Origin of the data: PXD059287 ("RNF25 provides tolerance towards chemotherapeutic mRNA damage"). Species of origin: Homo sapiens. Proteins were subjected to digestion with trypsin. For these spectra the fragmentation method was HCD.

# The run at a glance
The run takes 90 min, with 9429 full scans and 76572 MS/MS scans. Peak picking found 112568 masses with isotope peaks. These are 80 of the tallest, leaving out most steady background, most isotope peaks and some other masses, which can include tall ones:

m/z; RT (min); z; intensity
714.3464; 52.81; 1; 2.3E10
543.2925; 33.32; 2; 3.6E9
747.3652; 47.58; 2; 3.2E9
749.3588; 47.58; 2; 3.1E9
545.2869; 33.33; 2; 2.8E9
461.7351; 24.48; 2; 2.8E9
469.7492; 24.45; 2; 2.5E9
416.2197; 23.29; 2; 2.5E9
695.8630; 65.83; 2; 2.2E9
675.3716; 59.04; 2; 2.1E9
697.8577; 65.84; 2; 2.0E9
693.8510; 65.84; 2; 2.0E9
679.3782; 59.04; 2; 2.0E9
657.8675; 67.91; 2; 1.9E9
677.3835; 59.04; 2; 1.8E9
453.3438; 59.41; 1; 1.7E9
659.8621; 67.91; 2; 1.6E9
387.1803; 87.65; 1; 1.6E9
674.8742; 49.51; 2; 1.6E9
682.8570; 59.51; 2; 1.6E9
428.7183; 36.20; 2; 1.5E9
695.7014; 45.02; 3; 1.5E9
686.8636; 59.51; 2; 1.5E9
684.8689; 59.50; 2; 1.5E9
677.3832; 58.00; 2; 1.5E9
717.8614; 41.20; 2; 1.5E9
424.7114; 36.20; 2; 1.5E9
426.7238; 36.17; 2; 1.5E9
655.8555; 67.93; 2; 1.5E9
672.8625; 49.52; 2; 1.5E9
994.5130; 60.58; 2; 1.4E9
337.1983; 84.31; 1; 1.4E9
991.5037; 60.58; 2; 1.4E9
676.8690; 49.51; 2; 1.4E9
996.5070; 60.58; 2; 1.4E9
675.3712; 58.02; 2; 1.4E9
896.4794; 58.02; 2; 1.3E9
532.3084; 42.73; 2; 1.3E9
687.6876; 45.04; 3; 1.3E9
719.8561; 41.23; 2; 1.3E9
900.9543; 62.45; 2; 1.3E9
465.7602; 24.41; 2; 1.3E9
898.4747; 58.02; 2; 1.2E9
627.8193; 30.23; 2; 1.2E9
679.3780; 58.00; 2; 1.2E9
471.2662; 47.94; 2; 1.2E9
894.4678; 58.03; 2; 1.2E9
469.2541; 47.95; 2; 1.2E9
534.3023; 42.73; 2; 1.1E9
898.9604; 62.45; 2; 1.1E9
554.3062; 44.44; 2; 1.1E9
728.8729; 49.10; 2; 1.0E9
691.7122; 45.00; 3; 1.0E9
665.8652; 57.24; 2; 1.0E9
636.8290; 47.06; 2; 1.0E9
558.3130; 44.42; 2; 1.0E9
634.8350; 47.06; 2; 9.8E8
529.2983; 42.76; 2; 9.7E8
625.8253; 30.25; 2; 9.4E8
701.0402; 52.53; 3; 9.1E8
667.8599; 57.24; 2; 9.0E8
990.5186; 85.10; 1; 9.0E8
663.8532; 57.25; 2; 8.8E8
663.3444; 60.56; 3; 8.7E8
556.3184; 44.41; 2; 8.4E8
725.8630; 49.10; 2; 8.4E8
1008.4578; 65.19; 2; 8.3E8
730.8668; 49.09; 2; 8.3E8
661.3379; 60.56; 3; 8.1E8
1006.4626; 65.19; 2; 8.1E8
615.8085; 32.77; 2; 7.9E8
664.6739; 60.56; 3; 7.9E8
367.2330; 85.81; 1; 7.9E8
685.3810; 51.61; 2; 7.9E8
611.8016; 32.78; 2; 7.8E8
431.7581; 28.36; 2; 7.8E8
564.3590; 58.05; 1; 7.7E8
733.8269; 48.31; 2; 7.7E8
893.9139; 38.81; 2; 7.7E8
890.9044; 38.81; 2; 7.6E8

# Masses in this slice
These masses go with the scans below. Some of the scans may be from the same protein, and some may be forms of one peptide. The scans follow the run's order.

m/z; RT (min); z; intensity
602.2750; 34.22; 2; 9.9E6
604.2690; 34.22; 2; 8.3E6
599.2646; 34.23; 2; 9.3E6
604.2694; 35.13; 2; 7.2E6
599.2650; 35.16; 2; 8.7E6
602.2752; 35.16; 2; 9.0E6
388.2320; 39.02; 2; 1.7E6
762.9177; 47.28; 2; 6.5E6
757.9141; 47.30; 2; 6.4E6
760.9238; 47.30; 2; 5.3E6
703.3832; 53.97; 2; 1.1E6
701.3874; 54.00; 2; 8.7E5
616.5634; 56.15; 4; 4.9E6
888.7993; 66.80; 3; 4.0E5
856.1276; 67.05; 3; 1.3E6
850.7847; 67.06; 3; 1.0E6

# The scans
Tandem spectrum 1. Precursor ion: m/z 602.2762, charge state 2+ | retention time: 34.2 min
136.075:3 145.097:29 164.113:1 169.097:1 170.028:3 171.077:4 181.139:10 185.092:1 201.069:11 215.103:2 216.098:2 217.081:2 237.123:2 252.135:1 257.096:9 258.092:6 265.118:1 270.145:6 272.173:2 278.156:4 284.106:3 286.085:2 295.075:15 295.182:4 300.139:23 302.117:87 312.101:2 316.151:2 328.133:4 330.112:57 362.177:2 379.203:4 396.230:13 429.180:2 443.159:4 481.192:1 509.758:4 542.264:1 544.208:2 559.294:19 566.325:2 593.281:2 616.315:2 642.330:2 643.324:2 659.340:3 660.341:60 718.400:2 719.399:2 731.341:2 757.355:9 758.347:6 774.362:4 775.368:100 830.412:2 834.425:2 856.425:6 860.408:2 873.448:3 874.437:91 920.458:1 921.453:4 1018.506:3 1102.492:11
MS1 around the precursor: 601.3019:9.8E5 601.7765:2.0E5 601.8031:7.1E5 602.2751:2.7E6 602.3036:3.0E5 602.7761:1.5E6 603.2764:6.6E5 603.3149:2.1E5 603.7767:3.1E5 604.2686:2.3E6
Match: TC[+125.0477]VDTYTNR[+6.0201] (90%)
Assignments: 136.075 = imm Y | 164.113 = y1-NH3 | 181.139 = y1 | 215.103 = int. VD | 216.098 = int. TN | 217.081 = int. DT | 237.123 = int. TY-CO | 265.118 = int. TY | 278.156 = y2-NH3 | 295.182 = y2 | 300.139 = int. C[+125.0477]V-CO | 302.117 = a2 | 312.101 = b2-H2O | 316.151 = int. VDT | 328.133 = int. C[+125.0477]V | 330.112 = b2 | 379.203 = y3-NH3 | 396.230 = y3 | 429.180 = b3 | 443.159 = int. C[+125.0477]VD | 481.192 = int. DTYT | 542.264 = y4-NH3 | 544.208 = b4 | 559.294 = y4 | 642.330 = y5-H2O | 660.341 = y5 | 757.355 = y6-H2O | 758.347 = y6-NH3 | 775.368 = y6 | 856.425 = y7-H2O | 874.437 = y7 | 1102.492 = y8

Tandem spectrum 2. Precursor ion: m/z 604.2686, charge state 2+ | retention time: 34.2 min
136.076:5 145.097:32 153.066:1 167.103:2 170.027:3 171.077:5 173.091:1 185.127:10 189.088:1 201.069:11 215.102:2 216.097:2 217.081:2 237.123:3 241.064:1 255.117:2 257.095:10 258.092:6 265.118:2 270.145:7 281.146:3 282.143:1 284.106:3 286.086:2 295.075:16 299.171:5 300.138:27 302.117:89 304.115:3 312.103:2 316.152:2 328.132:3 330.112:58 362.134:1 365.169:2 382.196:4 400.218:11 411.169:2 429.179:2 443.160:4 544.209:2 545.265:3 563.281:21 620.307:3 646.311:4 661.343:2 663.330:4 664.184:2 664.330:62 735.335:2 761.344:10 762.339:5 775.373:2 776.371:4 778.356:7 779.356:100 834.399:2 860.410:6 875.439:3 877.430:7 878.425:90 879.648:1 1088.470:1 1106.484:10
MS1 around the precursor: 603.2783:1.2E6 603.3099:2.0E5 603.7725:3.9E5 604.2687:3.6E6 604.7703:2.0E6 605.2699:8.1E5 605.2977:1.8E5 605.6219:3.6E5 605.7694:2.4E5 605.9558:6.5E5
Compared with scan 1, this peptide measures about 3.98 Da heavier. The peaks in common include scan 1's b2, b3 and b4. Moved by the same mass: scan 1's y1 to 185.127, y2 to 299.171, y3 to 400.218, y4 to 563.281, y5 to 664.330.
Match: TC[+125.0477]VDTYTNR[+10.0083] (90%)
Assignments: 136.076 = imm Y | 185.127 = y1 | 189.088 = int. DT-CO | 215.102 = int. VD | 216.097 = int. TN | 217.081 = int. DT | 237.123 = int. TY-CO | 265.118 = int. TY | 282.143 = y4++ | 299.171 = y2 | 300.138 = int. C[+125.0477]V-CO | 302.117 = a2 | 312.103 = b2-H2O | 316.152 = int. VDT | 328.132 = int. C[+125.0477]V | 330.112 = b2 | 400.218 = y3 | 411.169 = b3-H2O | 429.179 = b3 | 443.160 = int. C[+125.0477]VD | 544.209 = b4 | 563.281 = y4 | 664.330 = y5 | 761.344 = y6-H2O | 779.356 = y6 | 860.410 = y7-H2O | 878.425 = y7 | 1088.470 = y8-H2O | 1106.484 = y8

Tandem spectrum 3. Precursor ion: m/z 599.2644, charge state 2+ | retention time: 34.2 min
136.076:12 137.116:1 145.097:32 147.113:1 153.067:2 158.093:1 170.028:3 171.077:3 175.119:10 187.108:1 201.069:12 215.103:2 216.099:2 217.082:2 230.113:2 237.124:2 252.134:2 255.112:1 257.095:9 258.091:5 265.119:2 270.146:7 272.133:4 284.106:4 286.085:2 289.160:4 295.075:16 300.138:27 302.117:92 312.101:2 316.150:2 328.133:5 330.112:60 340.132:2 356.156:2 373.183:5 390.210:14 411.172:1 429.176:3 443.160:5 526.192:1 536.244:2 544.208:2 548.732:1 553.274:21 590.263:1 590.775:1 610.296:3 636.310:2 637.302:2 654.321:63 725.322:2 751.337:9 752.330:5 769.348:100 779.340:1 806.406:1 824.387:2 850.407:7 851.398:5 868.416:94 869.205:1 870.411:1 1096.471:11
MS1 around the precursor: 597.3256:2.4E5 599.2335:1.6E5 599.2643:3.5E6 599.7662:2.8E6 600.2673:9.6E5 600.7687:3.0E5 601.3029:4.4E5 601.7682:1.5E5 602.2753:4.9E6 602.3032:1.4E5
Compared with scan 1, the neutral mass is about 6.02 Da lighter. Shared peaks include that scan's b2, b3 and b4. Moved by the same mass: scan 1's y1 to 175.119, y2 to 289.160, y3 to 390.210, y4 to 553.274, y5 to 654.321.
Match: TC[+125.0477]VDTYTNR (90%)
Assignments: 136.076 = imm Y | 158.093 = y1-NH3 | 175.119 = y1 | 187.108 = int. VD-CO | 215.103 = int. VD | 216.099 = int. TN | 217.082 = int. DT | 237.124 = int. TY-CO | 265.119 = int. TY | 272.133 = y2-NH3 | 289.160 = y2 | 300.138 = int. C[+125.0477]V-CO | 302.117 = a2 | 312.101 = b2-H2O | 316.150 = int. VDT | 328.133 = int. C[+125.0477]V | 330.112 = b2 | 373.183 = y3-NH3 | 390.210 = y3 | 411.172 = b3-H2O | 429.176 = b3 | 443.160 = int. C[+125.0477]VD | 526.192 = b4-H2O | 536.244 = y4-NH3 | 544.208 = b4 | 553.274 = y4 | 590.263 = p-H2O++ | 636.310 = y5-H2O | 654.321 = y5 | 751.337 = y6-H2O | 769.348 = y6 | 850.407 = y7-H2O | 851.398 = y7-NH3 | 868.416 = y7 | 1096.471 = y8

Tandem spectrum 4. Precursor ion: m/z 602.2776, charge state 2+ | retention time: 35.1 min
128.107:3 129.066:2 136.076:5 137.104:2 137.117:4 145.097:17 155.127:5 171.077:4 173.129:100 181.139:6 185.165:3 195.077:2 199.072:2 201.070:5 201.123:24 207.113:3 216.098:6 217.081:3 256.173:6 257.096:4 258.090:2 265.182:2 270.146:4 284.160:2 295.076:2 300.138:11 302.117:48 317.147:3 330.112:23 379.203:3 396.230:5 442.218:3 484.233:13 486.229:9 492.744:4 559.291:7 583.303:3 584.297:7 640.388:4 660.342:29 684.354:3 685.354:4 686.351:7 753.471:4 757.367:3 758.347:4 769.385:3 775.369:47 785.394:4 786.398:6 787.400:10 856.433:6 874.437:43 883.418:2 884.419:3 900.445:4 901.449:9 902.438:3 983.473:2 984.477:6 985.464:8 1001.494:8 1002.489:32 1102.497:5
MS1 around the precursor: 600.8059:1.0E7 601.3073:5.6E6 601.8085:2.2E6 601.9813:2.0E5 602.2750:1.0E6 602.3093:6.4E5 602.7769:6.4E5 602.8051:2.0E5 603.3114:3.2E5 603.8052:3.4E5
The same precursor as scan 1. Shared peaks include that scan's b2, y1, y3, y4, y5, y6, y7 and y8.
Match: TC[+125.0477]VDTYTNR[+6.0201] (90%)
Assignments: 136.076 = imm Y | 181.139 = y1 | 302.117 = a2 | 330.112 = b2 | 379.203 = y3-NH3 | 396.230 = y3 | 559.291 = y4 | 660.342 = y5 | 758.347 = y6-NH3 | 775.369 = y6 | 856.433 = y7-H2O | 874.437 = y7 | 1102.497 = y8

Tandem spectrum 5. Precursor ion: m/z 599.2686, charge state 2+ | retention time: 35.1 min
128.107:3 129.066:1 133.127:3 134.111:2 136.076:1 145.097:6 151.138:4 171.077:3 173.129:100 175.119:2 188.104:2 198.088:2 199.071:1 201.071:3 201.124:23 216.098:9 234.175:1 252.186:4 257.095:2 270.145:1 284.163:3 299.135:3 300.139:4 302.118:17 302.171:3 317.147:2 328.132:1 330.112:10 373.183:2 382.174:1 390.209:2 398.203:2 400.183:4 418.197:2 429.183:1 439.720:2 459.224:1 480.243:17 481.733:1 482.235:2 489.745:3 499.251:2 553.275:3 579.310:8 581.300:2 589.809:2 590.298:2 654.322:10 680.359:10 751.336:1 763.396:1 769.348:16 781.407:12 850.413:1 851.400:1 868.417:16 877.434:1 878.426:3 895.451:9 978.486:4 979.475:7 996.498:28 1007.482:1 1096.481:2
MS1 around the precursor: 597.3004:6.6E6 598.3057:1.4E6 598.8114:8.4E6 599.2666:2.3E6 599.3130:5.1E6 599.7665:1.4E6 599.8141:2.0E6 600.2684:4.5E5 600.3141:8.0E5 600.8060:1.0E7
The same precursor as scan 3. The peaks in common include that scan's b3, y1, y3, y4, y5, y6, y7 and y8.
Match: TC[+125.0477]VDTYTNR (90%)
Assignments: 136.076 = imm Y | 175.119 = y1 | 302.118 = a2 | 330.112 = b2 | 373.183 = y3-NH3 | 390.209 = y3 | 429.183 = b3 | 553.275 = y4 | 654.322 = y5 | 751.336 = y6-H2O | 769.348 = y6 | 850.413 = y7-H2O | 868.417 = y7 | 1096.481 = y8

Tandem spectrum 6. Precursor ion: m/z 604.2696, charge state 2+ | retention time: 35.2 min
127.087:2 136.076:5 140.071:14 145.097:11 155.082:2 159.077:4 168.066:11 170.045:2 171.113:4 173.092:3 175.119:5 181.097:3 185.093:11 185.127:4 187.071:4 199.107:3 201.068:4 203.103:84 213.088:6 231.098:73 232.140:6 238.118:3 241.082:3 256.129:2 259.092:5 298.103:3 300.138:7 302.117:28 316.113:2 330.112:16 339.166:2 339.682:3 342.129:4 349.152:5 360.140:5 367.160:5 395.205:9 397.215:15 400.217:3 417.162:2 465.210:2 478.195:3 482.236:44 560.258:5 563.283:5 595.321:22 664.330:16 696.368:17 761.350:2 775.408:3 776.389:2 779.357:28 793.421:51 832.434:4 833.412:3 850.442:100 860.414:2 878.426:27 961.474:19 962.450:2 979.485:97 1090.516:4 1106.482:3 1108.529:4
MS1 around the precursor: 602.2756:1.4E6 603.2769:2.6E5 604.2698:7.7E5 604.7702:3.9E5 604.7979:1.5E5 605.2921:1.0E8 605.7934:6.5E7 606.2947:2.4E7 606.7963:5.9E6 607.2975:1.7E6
Same precursor as scan 2. Shared peaks include scan 2's b2, y1, y3, y4, y5, y6, y7 and y8.
Match: TC[+125.0477]VDTYTNR[+10.0083] (90%)
Assignments: 136.076 = imm Y | 185.127 = y1 | 302.117 = a2 | 330.112 = b2 | 400.217 = y3 | 563.283 = y4 | 664.330 = y5 | 761.350 = y6-H2O | 779.357 = y6 | 860.414 = y7-H2O | 878.426 = y7 | 1106.482 = y8

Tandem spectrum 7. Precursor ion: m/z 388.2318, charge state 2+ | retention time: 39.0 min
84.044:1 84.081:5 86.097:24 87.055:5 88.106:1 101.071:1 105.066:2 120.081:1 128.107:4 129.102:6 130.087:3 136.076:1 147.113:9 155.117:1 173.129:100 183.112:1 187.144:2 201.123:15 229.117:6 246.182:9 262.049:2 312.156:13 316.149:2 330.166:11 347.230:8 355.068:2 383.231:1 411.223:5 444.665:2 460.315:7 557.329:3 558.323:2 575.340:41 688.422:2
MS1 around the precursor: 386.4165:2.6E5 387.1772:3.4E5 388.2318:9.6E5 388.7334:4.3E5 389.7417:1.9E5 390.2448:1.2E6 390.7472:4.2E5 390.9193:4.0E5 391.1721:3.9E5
Match: SIDLTVK (90%) / SLDLTVK (5%)
The I/L forms fit the peaks equally well.
Assignments, taking the likeliest candidate: 84.081 = imm K-NH3 | 86.097 = imm L/I | 129.102 = y1-H2O | 130.087 = y1-NH3 | 147.113 = y1 | 173.129 = a2 | 183.112 = b2-H2O | 201.123 = b2 | 229.117 = int. ID | 246.182 = y2 | 312.156 = int. DLT-H2O | 316.149 = b3 | 330.166 = int. DLT | 347.230 = y3 | 411.223 = b4-H2O | 460.315 = y4 | 557.329 = y5-H2O | 575.340 = y5 | 688.422 = y6

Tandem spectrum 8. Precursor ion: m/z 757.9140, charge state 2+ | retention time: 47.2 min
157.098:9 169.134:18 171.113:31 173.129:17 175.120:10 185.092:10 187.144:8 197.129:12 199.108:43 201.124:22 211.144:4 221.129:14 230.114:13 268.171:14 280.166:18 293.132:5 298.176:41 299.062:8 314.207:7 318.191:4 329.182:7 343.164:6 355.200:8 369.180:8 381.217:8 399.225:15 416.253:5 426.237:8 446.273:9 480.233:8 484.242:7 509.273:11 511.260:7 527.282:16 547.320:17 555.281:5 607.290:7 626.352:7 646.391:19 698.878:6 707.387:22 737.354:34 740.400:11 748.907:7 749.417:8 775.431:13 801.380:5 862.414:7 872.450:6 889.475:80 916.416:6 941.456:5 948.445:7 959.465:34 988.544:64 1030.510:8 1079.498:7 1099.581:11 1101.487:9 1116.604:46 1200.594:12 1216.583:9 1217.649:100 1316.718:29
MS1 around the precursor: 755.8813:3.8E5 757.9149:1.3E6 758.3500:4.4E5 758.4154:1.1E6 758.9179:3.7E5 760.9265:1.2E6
Match: TPVTQVNEVTGTLR (99%)
Assignments: 169.134 = int. PV-CO | 171.113 = a2 | 173.129 = int. VT-CO | 175.120 = y1 | 197.129 = int. PV | 199.108 = b2 | 201.124 = int. VT | 230.114 = int. TQ | 280.166 = b3-H2O | 298.176 = b3 | 329.182 = int. VTQ | 343.164 = int. VNE | 381.217 = b4-H2O | 399.225 = b4 | 426.237 = int. PVTQ | 446.273 = y4 | 509.273 = b5-H2O | 527.282 = b5 | 547.320 = y5 | 626.352 = b6 | 646.391 = y6 | 698.878 = y13-NH3++ | 707.387 = y13++ | 740.400 = b7 | 748.907 = p-H2O++ | 775.431 = y7 | 872.450 = y8-NH3 | 889.475 = y8 | 988.544 = y9 | 1099.581 = y10-NH3 | 1116.604 = y10 | 1217.649 = y11 | 1316.718 = y12

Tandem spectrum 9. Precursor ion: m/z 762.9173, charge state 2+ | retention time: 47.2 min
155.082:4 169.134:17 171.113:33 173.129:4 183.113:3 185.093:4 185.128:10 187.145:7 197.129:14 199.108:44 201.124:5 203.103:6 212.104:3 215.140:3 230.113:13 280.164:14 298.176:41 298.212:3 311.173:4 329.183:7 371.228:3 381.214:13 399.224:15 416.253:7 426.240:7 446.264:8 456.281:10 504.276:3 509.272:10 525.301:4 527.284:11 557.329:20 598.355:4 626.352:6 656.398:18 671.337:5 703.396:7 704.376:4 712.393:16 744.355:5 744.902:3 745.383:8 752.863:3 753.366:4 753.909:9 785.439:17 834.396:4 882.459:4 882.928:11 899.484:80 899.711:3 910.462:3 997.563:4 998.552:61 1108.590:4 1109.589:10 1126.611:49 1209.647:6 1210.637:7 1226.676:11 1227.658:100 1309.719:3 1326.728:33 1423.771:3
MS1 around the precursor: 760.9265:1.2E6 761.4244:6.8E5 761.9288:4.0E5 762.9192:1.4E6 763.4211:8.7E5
Against scan 8, the neutral mass is about 10.01 Da heavier. The peaks in common include that scan's b2, b3, b4, b5 and b6. Shifted by that mass: scan 8's y1 to 185.128, y4 to 456.281, y5 to 557.329, y6 to 656.398, y7 to 785.439.
Match: TPVTQVNEVTGTLR[Label:13C(6)15N(4)] (99%)
Assignments: 169.134 = int. PV-CO | 171.113 = a2 | 173.129 = int. VT-CO | 183.113 = int. VT-H2O | 185.128 = y1 | 187.145 = int. TL-CO | 197.129 = int. PV | 199.108 = b2 | 201.124 = int. VT | 212.104 = int. TQ-H2O | 215.140 = int. TL | 230.113 = int. TQ | 280.164 = b3-H2O | 298.176 = b3 | 298.212 = y2 | 311.173 = int. VTQ-H2O | 329.183 = int. VTQ | 371.228 = a4 | 381.214 = b4-H2O | 399.224 = b4 | 456.281 = y4 | 509.272 = b5-H2O | 525.301 = int. PVTQV | 527.284 = b5 | 557.329 = y5 | 598.355 = a6 | 626.352 = b6 | 656.398 = y6 | 712.393 = y13++ | 753.909 = p-H2O++ | 785.439 = y7 | 882.459 = y8-NH3 | 899.484 = y8 | 998.552 = y9 | 1108.590 = y10-H2O | 1109.589 = y10-NH3 | 1126.611 = y10 | 1209.647 = y11-H2O | 1210.637 = y11-NH3 | 1227.658 = y11 | 1326.728 = y12 | 1423.771 = y13

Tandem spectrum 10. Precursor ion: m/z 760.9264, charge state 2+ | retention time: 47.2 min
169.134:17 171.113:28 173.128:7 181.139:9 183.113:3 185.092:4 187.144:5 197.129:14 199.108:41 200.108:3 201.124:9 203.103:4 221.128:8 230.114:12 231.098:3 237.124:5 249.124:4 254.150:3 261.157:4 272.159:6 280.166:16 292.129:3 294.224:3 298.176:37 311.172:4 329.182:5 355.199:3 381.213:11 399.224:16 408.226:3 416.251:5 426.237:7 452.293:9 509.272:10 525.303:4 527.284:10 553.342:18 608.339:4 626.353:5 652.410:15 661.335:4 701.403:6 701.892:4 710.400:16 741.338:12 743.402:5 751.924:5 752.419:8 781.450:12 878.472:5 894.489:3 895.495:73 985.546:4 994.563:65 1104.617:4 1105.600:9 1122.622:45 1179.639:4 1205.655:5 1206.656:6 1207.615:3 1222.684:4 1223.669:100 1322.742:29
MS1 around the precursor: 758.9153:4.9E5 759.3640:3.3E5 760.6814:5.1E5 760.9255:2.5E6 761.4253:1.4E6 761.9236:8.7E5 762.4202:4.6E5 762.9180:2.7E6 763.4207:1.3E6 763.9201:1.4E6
Against scan 8, the neutral mass is about 6.02 Da heavier. Shared peaks include scan 8's b2, b3, b4, b5 and b6. Shifted by that mass: scan 8's y1 to 181.139, y4 to 452.293, y5 to 553.342, y6 to 652.410, y7 to 781.450.
Match: TPVTQVNEVTGTLR[Label:13C(6)] (99%)
Assignments: 169.134 = int. PV-CO | 171.113 = a2 | 173.128 = int. VT-CO | 181.139 = y1 | 183.113 = int. VT-H2O | 197.129 = int. PV | 199.108 = b2 | 201.124 = int. VT | 230.114 = int. TQ | 254.150 = int. GTL-H2O | 272.159 = int. GTL | 280.166 = b3-H2O | 294.224 = y2 | 298.176 = b3 | 311.172 = int. VTQ-H2O | 329.182 = int. VTQ | 381.213 = b4-H2O | 399.224 = b4 | 426.237 = int. PVTQ | 452.293 = y4 | 509.272 = b5-H2O | 525.303 = int. PVTQV | 527.284 = b5 | 553.342 = y5 | 608.339 = b6-H2O | 626.353 = b6 | 652.410 = y6 | 701.892 = y13-NH3++ | 710.400 = y13++ | 751.924 = p-H2O++ | 752.419 = p-H2O++ isotope | 781.450 = y7 | 878.472 = y8-NH3 | 895.495 = y8 | 994.563 = y9 | 1104.617 = y10-H2O | 1105.600 = y10-NH3 | 1122.622 = y10 | 1205.655 = y11-H2O | 1206.656 = y11-H2O isotope | 1223.669 = y11 | 1322.742 = y12

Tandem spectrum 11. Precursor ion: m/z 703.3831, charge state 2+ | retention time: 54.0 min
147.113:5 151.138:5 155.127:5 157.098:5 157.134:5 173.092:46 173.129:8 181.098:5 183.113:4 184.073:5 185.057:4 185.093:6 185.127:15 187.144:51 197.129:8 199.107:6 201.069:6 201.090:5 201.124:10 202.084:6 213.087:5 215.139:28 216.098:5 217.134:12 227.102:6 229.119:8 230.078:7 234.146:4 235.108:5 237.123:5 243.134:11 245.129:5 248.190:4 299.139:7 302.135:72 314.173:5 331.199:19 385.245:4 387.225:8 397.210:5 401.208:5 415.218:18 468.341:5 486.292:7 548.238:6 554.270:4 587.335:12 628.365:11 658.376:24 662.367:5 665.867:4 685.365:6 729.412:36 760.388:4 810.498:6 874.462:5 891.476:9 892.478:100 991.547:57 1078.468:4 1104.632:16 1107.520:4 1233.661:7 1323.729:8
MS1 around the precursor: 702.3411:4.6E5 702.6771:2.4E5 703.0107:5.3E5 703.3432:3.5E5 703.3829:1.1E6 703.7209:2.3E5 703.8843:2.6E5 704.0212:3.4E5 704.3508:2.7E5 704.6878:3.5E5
Match: TAEIVYAATTSLR[Label:13C(6)15N(4)] (99%)
Assignments: 173.092 = b2 | 173.129 = int. SL-CO | 183.113 = int. SL-H2O | 185.127 = y1 | 201.124 = int. SL | 215.139 = int. EI-CO | 235.108 = int. YA | 243.134 = int. EI | 302.135 = b3 | 314.173 = int. AEI | 385.245 = y3 | 387.225 = a4 | 397.210 = b4-H2O | 415.218 = b4 | 486.292 = y4 | 587.335 = y5 | 658.376 = y6 | 729.412 = y7 | 874.462 = y8-H2O | 892.478 = y8 | 991.547 = y9 | 1104.632 = y10 | 1233.661 = y11

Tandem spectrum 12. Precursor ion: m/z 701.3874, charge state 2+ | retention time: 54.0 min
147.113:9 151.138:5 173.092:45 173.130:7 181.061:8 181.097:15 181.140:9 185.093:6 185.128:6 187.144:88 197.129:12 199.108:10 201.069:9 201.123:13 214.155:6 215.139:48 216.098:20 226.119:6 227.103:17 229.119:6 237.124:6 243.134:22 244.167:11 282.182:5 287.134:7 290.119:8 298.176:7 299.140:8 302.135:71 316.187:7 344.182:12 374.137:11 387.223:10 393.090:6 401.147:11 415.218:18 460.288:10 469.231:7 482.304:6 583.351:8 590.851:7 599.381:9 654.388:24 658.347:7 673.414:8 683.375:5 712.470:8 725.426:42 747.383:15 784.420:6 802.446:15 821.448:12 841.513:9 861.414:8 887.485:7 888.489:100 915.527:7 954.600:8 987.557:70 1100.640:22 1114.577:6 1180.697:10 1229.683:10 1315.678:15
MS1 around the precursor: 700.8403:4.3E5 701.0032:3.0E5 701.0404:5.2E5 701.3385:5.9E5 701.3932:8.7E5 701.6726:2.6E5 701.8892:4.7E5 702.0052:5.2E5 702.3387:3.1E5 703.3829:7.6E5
Relative to scan 11, this peptide measures about 3.99 Da lighter. The peaks in common include scan 11's b2, b3 and b4. Shifted by that mass: scan 11's y1 to 181.140, y4 to 482.304, y5 to 583.351, y6 to 654.388, y7 to 725.426.
Match: TAEIVYAATTSLR[Label:13C(6)] (99%)
Assignments: 173.092 = b2 | 173.130 = int. SL-CO | 181.140 = y1 | 201.123 = int. SL | 215.139 = int. EI-CO | 243.134 = int. EI | 302.135 = b3 | 387.223 = a4 | 415.218 = b4 | 482.304 = y4 | 583.351 = y5 | 654.388 = y6 | 725.426 = y7 | 888.489 = y8 | 987.557 = y9 | 1100.640 = y10 | 1229.683 = y11

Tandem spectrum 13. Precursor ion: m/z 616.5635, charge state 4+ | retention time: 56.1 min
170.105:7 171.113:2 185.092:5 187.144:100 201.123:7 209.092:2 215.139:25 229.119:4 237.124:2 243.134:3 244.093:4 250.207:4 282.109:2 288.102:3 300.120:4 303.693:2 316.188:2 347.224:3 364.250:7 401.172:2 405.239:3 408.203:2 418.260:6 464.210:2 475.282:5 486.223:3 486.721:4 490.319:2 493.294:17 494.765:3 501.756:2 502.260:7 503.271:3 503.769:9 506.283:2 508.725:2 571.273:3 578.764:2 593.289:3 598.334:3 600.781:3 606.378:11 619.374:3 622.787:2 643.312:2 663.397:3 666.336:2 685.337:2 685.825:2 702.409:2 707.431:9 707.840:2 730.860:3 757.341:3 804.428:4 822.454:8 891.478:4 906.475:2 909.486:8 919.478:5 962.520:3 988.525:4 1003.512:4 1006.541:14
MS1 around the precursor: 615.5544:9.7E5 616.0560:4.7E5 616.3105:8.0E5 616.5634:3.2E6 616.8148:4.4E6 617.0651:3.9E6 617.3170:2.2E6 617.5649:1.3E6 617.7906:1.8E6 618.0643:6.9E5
Match: unidentified

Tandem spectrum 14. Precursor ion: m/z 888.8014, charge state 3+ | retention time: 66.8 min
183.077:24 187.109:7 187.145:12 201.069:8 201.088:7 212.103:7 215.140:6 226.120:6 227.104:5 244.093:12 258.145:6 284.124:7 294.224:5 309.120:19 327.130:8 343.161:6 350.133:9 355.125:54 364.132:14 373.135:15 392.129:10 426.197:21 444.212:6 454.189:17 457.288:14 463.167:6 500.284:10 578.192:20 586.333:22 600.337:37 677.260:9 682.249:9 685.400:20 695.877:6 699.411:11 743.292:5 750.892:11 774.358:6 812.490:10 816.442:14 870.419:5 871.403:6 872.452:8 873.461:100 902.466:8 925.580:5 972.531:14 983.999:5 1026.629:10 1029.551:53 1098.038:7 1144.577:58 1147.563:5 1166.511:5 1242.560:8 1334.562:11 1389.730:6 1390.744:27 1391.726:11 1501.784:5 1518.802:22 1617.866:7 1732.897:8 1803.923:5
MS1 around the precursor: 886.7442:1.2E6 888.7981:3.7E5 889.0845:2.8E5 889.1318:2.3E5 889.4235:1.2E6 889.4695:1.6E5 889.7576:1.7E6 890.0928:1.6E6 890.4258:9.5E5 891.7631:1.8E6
Match: TGVK[GG]PDASDQEPEGLTLLVPDIQK (90%)
Assignments: 258.145 = b3 | 500.284 = b4 | 600.337 = y5 | 699.411 = y6 | 812.490 = y7 | 870.419 = b8 | 925.580 = y8 | 1026.629 = y9 | 1242.560 = b11

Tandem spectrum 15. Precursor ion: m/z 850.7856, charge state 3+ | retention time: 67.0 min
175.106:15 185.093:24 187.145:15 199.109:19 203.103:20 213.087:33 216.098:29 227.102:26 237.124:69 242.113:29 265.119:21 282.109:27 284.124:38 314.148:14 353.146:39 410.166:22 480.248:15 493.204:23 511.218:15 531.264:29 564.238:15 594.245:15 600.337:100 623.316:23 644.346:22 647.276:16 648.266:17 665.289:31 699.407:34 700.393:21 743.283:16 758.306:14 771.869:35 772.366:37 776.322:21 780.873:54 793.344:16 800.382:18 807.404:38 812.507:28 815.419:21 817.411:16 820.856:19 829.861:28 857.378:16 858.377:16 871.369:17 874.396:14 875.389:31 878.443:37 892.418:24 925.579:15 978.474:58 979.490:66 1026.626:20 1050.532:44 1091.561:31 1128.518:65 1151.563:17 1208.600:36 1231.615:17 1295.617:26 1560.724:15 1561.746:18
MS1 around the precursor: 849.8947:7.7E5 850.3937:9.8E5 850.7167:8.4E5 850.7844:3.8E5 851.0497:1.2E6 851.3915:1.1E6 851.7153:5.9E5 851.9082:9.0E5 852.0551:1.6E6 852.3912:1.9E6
Compared with scan 14, this peptide measures about 114.05 Da lighter. Shared peaks include that scan's y5, y6, y8 and y9. Moved by the same mass: that scan's b11 to 1128.518.
Match: TGVKPDASDQEPEGLTLLVPDIQK (60%)
Assignments: 600.337 = y5 | 699.407 = y6 | 925.579 = y8 | 1026.626 = y9 | 1128.518 = b11

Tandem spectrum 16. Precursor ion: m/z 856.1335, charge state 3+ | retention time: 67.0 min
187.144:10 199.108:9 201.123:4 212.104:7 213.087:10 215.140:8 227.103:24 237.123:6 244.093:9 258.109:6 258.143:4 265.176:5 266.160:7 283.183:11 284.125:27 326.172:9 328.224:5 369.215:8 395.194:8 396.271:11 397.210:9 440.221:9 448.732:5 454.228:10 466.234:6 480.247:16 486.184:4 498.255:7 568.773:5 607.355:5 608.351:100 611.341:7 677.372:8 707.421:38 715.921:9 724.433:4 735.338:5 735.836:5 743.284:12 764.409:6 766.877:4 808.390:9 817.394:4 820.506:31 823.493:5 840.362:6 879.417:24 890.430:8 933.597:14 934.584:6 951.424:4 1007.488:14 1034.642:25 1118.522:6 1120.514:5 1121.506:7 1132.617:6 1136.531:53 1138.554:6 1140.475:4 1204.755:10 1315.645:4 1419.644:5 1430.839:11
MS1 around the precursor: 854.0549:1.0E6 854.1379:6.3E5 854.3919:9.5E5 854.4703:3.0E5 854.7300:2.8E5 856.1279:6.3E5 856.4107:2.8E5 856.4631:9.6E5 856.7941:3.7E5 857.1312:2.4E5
Match: TGVK[Label:13C(6)15N(2)]PDASDQEPEGLTLLVPDIQK[Label:13C(6)15N(2)] (90%)
Assignments: 187.144 = int. LT-CO | 199.108 = int. EP-CO | 213.087 = int. PD | 215.140 = int. LT | 227.103 = int. EP | 244.093 = int. DQ | 258.109 = int. QE | 258.143 = b3 | 265.176 = y2-H2O | 266.160 = y2-NH3 | 283.183 = y2 | 284.125 = int. PDA | 326.172 = int. PDI | 328.224 = int. LTL | 396.271 = y3 | 397.210 = int. PEGL | 440.221 = b9++ | 454.228 = int. PDIQ | 486.184 = int. PDASD | 498.255 = int. PEGLT | 568.773 = b11++ | 608.351 = y5 | 611.341 = int. PEGLTL | 677.372 = b7 | 707.421 = y6 | 715.921 = y13++ | 764.409 = b8 | 766.877 = b15++ | 808.390 = b16-H2O++ | 817.394 = b16++ | 820.506 = y7 | 879.417 = b9 | 933.597 = y8 | 1007.488 = b10 | 1034.642 = y9 | 1118.522 = b11-H2O | 1136.531 = b11 | 1204.755 = y11 | 1419.644 = b14 | 1430.839 = y13

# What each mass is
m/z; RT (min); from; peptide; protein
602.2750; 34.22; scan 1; TC[+125.0477]VDTYTNR[+6.0201]; BIRC6
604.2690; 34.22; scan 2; TC[+125.0477]VDTYTNR[+10.0083]; BIRC6
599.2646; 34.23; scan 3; TC[+125.0477]VDTYTNR; BIRC6
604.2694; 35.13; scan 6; TC[+125.0477]VDTYTNR[+10.0083]; BIRC6
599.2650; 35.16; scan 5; TC[+125.0477]VDTYTNR; BIRC6
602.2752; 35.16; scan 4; TC[+125.0477]VDTYTNR[+6.0201]; BIRC6
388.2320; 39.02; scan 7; SIDLTVK; BIRC6 (or a close relative)
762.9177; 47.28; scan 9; TPVTQVNEVTGTLR[Label:13C(6)15N(4)]; MRPL49
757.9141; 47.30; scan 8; TPVTQVNEVTGTLR; MRPL49
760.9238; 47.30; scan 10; TPVTQVNEVTGTLR[Label:13C(6)]; MRPL49
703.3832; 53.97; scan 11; TAEIVYAATTSLR[Label:13C(6)15N(4)]; BIRC6
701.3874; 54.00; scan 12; TAEIVYAATTSLR[Label:13C(6)]; BIRC6
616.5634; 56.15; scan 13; no label; -
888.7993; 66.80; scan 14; TGVK[GG]PDASDQEPEGLTLLVPDIQK; BIRC6
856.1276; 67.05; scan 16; TGVK[Label:13C(6)15N(2)]PDASDQEPEGLTLLVPDIQK[Label:13C(6)15N(2)]; BIRC6
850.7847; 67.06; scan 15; TGVKPDASDQEPEGLTLLVPDIQK (uncertain); BIRC6, if the peptide is right

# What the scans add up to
- Scans 1, 2, 3, 4, 5, 6, 7, 11, 12, 14 and 16: 4 peptides of Dual E2 ubiquitin-conjugating enzyme/E3 ubiquitin-protein ligase BIRC6 (BIRC6, Q9NR09). These scans cover residues 4001-4007, 4442-4450 and 4460-4496 of its 4857 residues. 1 of the peptides could also come from a close relative. Scan 15 may belong here too.